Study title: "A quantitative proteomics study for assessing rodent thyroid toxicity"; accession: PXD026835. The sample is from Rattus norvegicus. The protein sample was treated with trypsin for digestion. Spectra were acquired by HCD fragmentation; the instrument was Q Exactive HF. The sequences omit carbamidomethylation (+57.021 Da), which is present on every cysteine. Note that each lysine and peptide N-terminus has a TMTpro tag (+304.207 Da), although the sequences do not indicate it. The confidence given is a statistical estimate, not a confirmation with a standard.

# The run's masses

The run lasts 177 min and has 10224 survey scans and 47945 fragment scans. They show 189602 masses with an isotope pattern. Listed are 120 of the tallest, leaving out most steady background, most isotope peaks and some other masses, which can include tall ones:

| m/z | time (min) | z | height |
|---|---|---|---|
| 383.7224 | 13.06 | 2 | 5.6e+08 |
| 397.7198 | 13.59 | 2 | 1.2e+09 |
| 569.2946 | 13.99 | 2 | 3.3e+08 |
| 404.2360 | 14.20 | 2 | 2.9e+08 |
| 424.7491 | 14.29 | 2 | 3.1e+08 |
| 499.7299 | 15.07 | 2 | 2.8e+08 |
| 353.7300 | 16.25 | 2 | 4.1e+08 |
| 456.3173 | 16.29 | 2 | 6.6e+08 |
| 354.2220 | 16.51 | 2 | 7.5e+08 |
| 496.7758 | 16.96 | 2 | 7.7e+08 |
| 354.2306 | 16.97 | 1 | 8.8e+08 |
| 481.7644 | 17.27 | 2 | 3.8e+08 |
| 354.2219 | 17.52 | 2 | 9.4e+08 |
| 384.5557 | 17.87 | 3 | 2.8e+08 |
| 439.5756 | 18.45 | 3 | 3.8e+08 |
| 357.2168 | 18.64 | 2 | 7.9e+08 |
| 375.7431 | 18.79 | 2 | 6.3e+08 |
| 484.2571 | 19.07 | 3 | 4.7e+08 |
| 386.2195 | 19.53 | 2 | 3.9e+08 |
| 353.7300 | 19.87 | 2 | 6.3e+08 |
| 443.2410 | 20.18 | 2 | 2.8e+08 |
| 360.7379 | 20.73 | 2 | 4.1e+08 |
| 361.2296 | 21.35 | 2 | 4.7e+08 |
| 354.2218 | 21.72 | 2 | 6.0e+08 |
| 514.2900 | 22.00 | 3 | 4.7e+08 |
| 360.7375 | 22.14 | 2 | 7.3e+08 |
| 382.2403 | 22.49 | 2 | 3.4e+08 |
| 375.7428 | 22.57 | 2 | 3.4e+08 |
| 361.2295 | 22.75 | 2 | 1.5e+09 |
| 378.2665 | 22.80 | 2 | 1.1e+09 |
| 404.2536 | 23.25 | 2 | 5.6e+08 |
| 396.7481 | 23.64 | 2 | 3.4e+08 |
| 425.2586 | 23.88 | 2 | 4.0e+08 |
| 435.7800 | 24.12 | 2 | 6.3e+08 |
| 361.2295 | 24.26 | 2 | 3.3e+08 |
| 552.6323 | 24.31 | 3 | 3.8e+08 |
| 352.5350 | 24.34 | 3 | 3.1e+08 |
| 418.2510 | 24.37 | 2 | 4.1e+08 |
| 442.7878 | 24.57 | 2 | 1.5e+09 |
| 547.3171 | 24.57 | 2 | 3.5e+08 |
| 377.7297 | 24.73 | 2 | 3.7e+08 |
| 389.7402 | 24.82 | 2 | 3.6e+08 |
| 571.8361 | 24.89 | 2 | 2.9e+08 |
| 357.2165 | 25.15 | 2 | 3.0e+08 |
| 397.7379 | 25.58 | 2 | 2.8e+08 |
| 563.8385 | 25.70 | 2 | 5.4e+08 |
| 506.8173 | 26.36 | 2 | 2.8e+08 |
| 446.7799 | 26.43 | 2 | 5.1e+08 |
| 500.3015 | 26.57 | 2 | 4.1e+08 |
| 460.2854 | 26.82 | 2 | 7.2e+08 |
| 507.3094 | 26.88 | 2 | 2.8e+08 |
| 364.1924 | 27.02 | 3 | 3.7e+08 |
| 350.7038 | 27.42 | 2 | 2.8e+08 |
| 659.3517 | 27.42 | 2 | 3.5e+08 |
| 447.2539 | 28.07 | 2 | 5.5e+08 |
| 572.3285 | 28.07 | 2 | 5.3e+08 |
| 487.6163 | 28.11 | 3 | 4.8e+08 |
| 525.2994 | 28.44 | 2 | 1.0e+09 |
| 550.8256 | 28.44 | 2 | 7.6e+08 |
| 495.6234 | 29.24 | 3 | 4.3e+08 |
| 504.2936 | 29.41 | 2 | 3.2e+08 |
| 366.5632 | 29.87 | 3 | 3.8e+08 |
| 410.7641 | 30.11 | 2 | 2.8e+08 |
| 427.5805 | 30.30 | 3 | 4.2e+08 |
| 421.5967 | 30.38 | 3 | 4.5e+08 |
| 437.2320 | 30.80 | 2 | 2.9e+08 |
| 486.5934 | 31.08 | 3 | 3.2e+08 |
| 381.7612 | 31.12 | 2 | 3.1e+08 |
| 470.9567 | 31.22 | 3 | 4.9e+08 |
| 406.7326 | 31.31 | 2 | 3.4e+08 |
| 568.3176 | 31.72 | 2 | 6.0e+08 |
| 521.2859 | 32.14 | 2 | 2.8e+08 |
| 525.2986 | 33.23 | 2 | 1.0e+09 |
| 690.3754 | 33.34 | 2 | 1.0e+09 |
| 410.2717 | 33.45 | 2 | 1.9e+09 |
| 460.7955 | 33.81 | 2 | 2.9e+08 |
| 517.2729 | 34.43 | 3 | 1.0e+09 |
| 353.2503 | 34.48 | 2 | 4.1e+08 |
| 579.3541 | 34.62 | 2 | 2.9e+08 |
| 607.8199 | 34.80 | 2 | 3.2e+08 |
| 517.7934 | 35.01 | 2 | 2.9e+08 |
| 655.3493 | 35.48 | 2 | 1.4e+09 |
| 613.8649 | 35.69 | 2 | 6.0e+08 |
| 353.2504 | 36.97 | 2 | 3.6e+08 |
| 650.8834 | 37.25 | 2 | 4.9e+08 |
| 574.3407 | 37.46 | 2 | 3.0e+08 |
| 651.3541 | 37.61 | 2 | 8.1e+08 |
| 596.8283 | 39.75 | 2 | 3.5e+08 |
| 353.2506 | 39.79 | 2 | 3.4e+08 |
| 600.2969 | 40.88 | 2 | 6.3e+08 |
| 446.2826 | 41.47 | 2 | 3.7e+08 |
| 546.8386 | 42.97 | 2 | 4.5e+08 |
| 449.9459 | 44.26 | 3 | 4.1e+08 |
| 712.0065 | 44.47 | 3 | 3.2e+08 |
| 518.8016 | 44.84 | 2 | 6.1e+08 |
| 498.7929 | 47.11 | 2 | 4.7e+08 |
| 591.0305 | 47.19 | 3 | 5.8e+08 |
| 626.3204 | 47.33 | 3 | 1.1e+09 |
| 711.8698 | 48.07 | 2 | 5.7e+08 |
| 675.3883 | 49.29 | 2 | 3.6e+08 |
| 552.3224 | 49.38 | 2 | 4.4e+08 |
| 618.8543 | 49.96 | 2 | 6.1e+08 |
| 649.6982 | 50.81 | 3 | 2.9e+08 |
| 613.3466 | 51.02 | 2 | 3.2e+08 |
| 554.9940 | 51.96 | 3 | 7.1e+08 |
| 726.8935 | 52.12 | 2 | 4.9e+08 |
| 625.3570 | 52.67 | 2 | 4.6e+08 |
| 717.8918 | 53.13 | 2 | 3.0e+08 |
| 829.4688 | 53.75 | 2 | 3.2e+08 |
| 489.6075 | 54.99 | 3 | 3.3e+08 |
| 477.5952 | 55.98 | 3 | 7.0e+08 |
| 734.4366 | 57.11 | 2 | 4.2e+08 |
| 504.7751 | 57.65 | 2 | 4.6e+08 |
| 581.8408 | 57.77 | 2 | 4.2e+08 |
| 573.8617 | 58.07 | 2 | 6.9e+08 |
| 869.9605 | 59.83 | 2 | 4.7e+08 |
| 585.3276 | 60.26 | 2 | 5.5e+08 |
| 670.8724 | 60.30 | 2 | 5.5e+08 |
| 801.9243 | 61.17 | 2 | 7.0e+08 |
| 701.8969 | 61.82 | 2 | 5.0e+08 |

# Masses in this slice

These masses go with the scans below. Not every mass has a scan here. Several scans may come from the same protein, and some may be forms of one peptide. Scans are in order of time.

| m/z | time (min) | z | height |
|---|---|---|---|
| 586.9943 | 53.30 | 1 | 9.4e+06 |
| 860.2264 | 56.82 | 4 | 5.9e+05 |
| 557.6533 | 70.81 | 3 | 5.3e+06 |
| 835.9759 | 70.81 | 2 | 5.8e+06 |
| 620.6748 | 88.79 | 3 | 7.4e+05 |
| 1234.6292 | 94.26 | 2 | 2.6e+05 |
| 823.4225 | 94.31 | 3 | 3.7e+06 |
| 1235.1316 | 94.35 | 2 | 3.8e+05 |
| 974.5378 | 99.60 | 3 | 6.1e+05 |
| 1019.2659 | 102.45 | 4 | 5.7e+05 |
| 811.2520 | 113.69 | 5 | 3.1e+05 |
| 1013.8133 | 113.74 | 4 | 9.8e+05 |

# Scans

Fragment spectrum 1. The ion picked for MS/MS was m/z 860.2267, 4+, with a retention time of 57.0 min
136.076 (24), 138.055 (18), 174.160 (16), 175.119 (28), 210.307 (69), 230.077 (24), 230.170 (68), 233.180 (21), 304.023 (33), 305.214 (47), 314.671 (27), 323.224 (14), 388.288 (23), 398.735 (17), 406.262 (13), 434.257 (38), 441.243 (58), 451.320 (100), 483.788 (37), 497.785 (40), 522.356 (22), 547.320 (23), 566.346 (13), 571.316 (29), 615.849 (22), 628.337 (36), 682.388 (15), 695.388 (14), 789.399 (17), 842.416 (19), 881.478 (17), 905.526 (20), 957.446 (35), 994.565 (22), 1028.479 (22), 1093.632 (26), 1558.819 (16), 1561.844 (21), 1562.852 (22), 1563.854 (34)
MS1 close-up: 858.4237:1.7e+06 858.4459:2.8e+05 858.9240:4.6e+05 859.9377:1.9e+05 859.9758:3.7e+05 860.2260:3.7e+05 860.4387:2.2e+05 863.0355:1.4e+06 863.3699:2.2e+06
Assigned peaks: y1 +K at 451.32; y2 +D at 566.35; y3 +E at 695.39; y5 +PL at 905.53; b1 +E at 434.26; b2 +H at 571.32; b3 +G at 628.34; b3(2+) at 314.67; b6 +PVG at 881.48; b6(2+) at 441.24; b7 +L at 994.57; b7(2+) at 497.79; b8 +V at 1093.63; b8(2+) at 547.32; b9(2+) +H at 615.85; a1 at 406.26; intact tag at 305.21
Best candidate: EHGPVGLVHVGAHSNTSDKPLEDK as its M+2 isotope (probable)

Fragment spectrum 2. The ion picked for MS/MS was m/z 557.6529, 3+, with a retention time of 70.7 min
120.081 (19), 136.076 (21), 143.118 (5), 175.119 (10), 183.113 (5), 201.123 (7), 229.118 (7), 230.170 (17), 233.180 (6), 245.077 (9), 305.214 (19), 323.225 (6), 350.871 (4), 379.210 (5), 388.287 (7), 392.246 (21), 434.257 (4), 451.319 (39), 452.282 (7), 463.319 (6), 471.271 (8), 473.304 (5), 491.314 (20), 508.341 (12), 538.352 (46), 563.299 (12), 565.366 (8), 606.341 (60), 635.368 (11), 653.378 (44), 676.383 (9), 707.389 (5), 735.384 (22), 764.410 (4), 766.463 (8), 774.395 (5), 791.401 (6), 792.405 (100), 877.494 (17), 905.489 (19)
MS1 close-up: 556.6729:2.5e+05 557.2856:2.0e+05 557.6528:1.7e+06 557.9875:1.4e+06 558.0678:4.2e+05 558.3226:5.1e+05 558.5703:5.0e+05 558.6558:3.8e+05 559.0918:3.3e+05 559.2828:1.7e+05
Assigned peaks: y1 +K at 451.32; y2 +S at 538.35; y3 +D at 653.38; y4 +L at 766.46; b1 +S at 392.25; b2 +V at 491.31; b3 +D at 606.34; b4 +E at 735.38; b5 +G at 792.41; b6 +L at 905.49; y3-H2O at 635.37; b2-H2O at 473.30; b5-H2O at 774.40; a2 at 463.32; a4 at 707.39; a5 at 764.41; a6 at 877.49; internal LD-CO at 201.12; internal LD at 229.12; internal DE at 245.08; intact tag at 305.21
Best candidate: SVDEGLLDSK (secure)

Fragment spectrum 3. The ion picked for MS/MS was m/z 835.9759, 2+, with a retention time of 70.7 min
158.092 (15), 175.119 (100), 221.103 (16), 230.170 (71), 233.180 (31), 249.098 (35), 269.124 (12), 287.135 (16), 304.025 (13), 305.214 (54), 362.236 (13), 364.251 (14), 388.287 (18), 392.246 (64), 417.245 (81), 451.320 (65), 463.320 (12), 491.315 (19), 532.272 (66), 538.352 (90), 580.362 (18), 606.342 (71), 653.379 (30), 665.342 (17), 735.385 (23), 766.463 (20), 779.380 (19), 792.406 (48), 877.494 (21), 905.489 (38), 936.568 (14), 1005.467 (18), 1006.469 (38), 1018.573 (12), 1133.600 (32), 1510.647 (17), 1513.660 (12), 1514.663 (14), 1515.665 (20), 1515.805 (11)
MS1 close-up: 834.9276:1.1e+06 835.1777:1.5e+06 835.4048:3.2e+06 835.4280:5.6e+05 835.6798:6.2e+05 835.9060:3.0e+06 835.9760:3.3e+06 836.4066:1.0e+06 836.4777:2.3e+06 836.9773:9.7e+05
The same neutral mass as scan 2, in a different charge state and at about the same time. Recurring here: that scan's b3, b4, b5, b6, y1, y2, y3 and y4.
Assigned peaks: y1 +K at 451.32; y2 +S at 538.35; y3 +D at 653.38; y4 +L at 766.46; y6 +GL at 936.57; b1 +S at 392.25; b2 +V at 491.32; b3 +D at 606.34; b4 +E at 735.39; b5 +G at 792.41; b6 +L at 905.49; b7 +L at 1018.57; b8 +D at 1133.60; a1 at 364.25; a2 at 463.32; a6 at 877.49; intact tag at 305.21
Best candidate: SVDEGLLDSK (secure)

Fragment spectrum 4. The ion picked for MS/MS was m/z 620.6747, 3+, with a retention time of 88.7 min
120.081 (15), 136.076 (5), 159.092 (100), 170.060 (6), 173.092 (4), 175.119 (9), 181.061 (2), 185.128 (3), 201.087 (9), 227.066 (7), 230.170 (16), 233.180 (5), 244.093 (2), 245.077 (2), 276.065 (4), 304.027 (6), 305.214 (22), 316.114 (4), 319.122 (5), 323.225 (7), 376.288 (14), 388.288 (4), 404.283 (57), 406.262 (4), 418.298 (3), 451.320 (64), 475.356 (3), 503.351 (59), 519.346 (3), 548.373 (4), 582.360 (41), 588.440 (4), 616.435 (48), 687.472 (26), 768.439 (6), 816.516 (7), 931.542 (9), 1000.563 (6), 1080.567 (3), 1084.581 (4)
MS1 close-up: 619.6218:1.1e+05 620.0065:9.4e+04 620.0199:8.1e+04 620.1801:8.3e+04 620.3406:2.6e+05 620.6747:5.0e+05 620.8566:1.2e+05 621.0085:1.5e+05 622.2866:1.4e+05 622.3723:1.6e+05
Assigned peaks: y1 +K at 451.32; y2 +M at 582.36; y3 +W at 768.44; b1 +V at 404.28; b2 +V at 503.35; b3 +L at 616.44; b4 +A at 687.47; b5 +E at 816.52; b6 +D at 931.54; a1 at 376.29; a2 at 475.36; a3 at 588.44; internal AE-CO at 173.09; internal LA at 185.13; internal AE at 201.09; internal ED-H2O at 227.07; internal ED at 245.08; internal DC at 276.07; internal AED at 316.11; W immonium at 159.09; intact tag at 305.21
Best candidate: VVLAEDCWMK as its M+1 isotope (secure)

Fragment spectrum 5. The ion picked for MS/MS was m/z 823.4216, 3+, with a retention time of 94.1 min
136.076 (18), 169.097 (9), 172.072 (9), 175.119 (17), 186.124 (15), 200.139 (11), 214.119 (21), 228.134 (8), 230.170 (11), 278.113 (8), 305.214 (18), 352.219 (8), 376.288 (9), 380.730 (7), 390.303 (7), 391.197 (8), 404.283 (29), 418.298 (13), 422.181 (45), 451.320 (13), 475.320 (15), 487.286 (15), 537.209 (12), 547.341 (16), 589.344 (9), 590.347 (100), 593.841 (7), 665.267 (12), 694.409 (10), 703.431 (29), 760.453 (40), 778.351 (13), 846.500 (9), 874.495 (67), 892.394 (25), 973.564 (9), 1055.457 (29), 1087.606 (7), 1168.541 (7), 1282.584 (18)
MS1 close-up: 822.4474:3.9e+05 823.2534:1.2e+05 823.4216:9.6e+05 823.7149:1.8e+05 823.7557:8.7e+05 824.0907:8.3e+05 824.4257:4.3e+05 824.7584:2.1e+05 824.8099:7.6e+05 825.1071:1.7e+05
Assigned peaks: y1 +R at 175.12; y3 +SC at 422.18; y4 +D at 537.21; y5 +Q at 665.27; y6 +L at 778.35; y7 +N at 892.39; y8 +Y at 1055.46; y9 +L at 1168.54; y10 +N at 1282.58; b1 +V at 404.28; b2 +A at 475.32; b3 +D at 590.35; b4 +L at 703.43; b5 +G at 760.45; b6 +N at 874.50; b7 +V at 973.56; b8 +N at 1087.61; a1 at 376.29; a6 at 846.50; internal GN at 172.07; internal NV-CO at 186.12; internal NL-CO at 200.14; internal NV at 214.12; internal NL at 228.13; internal YN at 278.11; internal NLY at 391.20; Y immonium at 136.08; intact tag at 305.21
Best candidate: VADLGNVNVNLYNLQDSCR (secure)

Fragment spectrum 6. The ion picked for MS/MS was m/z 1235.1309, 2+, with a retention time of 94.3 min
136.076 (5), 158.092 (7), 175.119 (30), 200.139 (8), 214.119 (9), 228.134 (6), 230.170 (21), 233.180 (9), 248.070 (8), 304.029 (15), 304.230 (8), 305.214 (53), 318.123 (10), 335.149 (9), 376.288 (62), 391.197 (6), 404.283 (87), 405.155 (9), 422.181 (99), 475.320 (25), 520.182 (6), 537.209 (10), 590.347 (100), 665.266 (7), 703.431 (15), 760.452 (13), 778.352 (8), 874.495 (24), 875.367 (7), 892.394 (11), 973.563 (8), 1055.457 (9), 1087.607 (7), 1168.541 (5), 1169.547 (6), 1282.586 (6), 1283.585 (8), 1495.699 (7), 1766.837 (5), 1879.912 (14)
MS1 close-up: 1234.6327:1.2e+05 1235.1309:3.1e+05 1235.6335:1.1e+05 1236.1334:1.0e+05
Assigned peaks: y1 +R at 175.12; y2 +C at 335.15; y3 +S at 422.18; y4 +D at 537.21; y5 +Q at 665.27; y6 +L at 778.35; y7 +N at 892.39; y8 +Y at 1055.46; y9 +L at 1168.54; y10 +N at 1282.59; y12 +NV at 1495.70; b1 +V at 404.28; b2 +A at 475.32; b3 +D at 590.35; b4 +L at 703.43; b5 +G at 760.45; b6 +N at 874.50; b7 +V at 973.56; b8 +N at 1087.61; y1-NH3 at 158.09; y2-NH3 at 318.12; y3-NH3 at 405.16; y4-NH3 at 520.18; y7-NH3 at 875.37; a1 at 376.29; internal NL-CO at 200.14; internal NV at 214.12; internal NL at 228.13; internal SC at 248.07; internal NLY at 391.20; Y immonium at 136.08; intact tag at 305.21; y9+i at 1169.55; y10+i at 1283.59
Best candidate: VADLGNVNVNLYNLQDSCR as its M+1 isotope (secure)

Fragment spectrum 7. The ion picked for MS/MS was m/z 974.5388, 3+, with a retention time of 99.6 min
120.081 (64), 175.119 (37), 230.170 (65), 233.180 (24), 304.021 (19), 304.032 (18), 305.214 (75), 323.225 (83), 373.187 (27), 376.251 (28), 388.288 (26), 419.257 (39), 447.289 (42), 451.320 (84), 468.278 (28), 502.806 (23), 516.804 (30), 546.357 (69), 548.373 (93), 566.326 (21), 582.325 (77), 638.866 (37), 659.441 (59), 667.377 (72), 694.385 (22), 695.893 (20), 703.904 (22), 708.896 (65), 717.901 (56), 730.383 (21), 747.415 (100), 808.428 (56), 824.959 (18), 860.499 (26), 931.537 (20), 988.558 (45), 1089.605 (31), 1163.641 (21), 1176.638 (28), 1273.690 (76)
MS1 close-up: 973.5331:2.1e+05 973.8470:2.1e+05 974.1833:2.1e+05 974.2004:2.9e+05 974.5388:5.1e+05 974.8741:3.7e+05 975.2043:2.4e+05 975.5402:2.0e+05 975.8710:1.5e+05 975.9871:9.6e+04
Assigned peaks: y1 +R at 175.12; y6 at 747.42; y7 +L at 860.50; y8 +A at 931.54; y9 +G at 988.56; y10 +T at 1089.61; y11 +S at 1176.64; y12 +P at 1273.69; b6(2+) at 516.80; b7 +M at 1163.64; b7(2+) at 582.33; b8(2+) +L at 638.87; b9(2+) +G at 667.38; b10(2+) +T at 717.90; y6-NH3 at 730.38; b10-H2O(2+) at 708.90; internal PFQ at 373.19; F immonium at 120.08; intact tag at 305.21
Best candidate: IREESLMLGTVNPSTGALPFQSLR as its M+1 isotope (probable); else IREESLMLGTVN[Deamidated]PSTGALPFQSLR (outside chance)
A deamidated peptide is hard to tell from a heavier isotope of the unmodified one.

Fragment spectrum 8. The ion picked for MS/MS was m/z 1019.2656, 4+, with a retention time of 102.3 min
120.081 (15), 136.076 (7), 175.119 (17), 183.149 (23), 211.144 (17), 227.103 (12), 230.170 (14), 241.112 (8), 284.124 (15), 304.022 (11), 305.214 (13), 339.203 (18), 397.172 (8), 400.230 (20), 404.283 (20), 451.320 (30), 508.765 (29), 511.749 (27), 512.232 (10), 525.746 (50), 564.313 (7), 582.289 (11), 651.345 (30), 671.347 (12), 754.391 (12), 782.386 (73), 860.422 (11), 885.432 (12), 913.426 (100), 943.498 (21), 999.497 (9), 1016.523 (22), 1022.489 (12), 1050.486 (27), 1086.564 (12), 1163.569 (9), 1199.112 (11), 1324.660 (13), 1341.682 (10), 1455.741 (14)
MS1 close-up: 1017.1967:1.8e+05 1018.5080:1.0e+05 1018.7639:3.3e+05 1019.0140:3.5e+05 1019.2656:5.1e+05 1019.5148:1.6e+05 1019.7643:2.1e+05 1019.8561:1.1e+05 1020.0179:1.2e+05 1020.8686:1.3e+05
Assigned peaks: y1 +R at 175.12; y4 +PGA at 400.23; y10 at 1016.52; y10(2+) at 508.77; y13 +PLD at 1341.68; y13(2+) at 671.35; y19(2+) at 943.50; y24(2+) at 1199.11; b1 +V at 404.28; b2 +C at 564.31; b3 +S at 651.35; b4 +M at 782.39; b5 +M at 913.43; b6 +H at 1050.49; b6(2+) at 525.75; b7 +L at 1163.57; b7(2+) at 582.29; y10-NH3 at 999.50; y13-NH3 at 1324.66; a4 at 754.39; a5 at 885.43; a6 at 1022.49; internal LP-CO at 183.15; internal LP at 211.14; internal PE at 227.10; internal PEG at 284.12; internal PLQ at 339.20; internal PEGLD at 512.23; F immonium at 120.08; intact tag at 305.21
Best candidate: VCSMMHLPLQSSPEGLDAAFVGVPLDTGTSNRPGAR as its M+2 isotope (probable)

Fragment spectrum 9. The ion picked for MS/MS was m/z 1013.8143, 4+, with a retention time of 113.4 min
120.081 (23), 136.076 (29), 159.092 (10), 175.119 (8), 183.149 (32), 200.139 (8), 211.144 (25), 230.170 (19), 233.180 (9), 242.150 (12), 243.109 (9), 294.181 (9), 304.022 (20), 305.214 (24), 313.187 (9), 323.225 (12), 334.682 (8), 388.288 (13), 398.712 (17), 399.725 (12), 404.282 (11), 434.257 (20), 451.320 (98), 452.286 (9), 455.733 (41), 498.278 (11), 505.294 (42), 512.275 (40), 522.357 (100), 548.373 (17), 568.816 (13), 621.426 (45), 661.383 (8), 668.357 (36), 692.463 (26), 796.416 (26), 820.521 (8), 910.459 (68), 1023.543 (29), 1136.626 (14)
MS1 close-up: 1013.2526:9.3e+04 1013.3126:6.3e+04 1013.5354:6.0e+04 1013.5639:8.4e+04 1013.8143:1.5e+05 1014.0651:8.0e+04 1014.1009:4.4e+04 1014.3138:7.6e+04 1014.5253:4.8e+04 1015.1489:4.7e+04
Assigned peaks: y1 +K at 451.32; y2 +A at 522.36; y3 +V at 621.43; y4 +A at 692.46; y5 +Q at 820.52; b1 +E at 434.26; b2 +A at 505.29; b3 +Y at 668.36; b4 +Q at 796.42; b5 +N at 910.46; b6 +I at 1023.54; b7 +L at 1136.63; internal IP-CO at 183.15; internal IP at 211.14; internal LQ at 242.15; internal QN at 243.11; internal LQA at 313.19; internal PILQ at 452.29; Y immonium at 136.08; intact tag at 305.21
Best candidate: EAYQNILATGCIPLTLGGDHTITYPILQAVAK as its M+2 isotope (probable)

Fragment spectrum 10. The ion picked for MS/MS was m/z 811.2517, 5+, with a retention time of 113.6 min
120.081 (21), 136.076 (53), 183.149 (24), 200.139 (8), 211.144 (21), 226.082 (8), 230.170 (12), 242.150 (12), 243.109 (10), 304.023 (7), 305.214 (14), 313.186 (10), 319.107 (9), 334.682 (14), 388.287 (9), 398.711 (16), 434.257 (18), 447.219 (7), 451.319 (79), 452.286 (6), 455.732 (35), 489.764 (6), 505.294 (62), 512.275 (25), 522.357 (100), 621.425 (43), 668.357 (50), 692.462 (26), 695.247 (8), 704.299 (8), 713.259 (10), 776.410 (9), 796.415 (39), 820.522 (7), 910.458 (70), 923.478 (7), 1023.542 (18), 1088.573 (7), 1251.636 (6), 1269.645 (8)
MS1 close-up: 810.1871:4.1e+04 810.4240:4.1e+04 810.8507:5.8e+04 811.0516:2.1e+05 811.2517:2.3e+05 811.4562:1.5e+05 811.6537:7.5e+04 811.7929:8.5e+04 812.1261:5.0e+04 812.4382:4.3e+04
Assigned peaks: y1 +K at 451.32; y2 +A at 522.36; y3 +V at 621.43; y4 +A at 692.46; y5 +Q at 820.52; b1 +E at 434.26; b2 +A at 505.29; b3 +Y at 668.36; b4 +Q at 796.42; b5 +N at 910.46; b6 +I at 1023.54; internal IP-CO at 183.15; internal IP at 211.14; internal LQ at 242.15; internal QN at 243.11; internal LQA at 313.19; internal TGC at 319.11; internal PILQ at 452.29; Y immonium at 136.08; intact tag at 305.21
Best candidate: EAYQNILATGCIPLTLGGDHTITYPILQAVAK as its M+2 isotope (probable)

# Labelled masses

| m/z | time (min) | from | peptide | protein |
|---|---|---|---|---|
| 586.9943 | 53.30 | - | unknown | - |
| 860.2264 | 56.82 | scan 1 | EHGPVGLVHVGAHSNTSDKPLEDK as its M+2 isotope | Agmat |
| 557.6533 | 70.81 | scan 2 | SVDEGLLDSK | Agmat |
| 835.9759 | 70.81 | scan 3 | SVDEGLLDSK | Agmat |
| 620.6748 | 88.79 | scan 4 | VVLAEDCWMK as its M+1 isotope | Agmat |
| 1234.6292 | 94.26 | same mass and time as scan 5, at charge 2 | VADLGNVNVNLYNLQDSCR | Agmat |
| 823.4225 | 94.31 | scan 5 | VADLGNVNVNLYNLQDSCR | Agmat |
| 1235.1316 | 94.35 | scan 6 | VADLGNVNVNLYNLQDSCR as its M+1 isotope | Agmat |
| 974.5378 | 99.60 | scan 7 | IREESLMLGTVNPSTGALPFQSLR as its M+1 isotope | Agmat |
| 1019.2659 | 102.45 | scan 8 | VCSMMHLPLQSSPEGLDAAFVGVPLDTGTSNRPGAR as its M+2 isotope | Agmat |
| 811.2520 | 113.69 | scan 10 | EAYQNILATGCIPLTLGGDHTITYPILQAVAK as its M+2 isotope | Agmat |
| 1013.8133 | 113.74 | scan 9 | EAYQNILATGCIPLTLGGDHTITYPILQAVAK as its M+2 isotope | Agmat |

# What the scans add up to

- Scans 1, 2, 3, 4, 5, 6, 7, 8, 9 and 10: 7 peptides of Guanidino acid hydrolase, mitochondrial (Agmat, Q0D2L3). These scans cover residues 57-92, 98-140, 144-199, 209-218 and 245-254 of its 353 residues.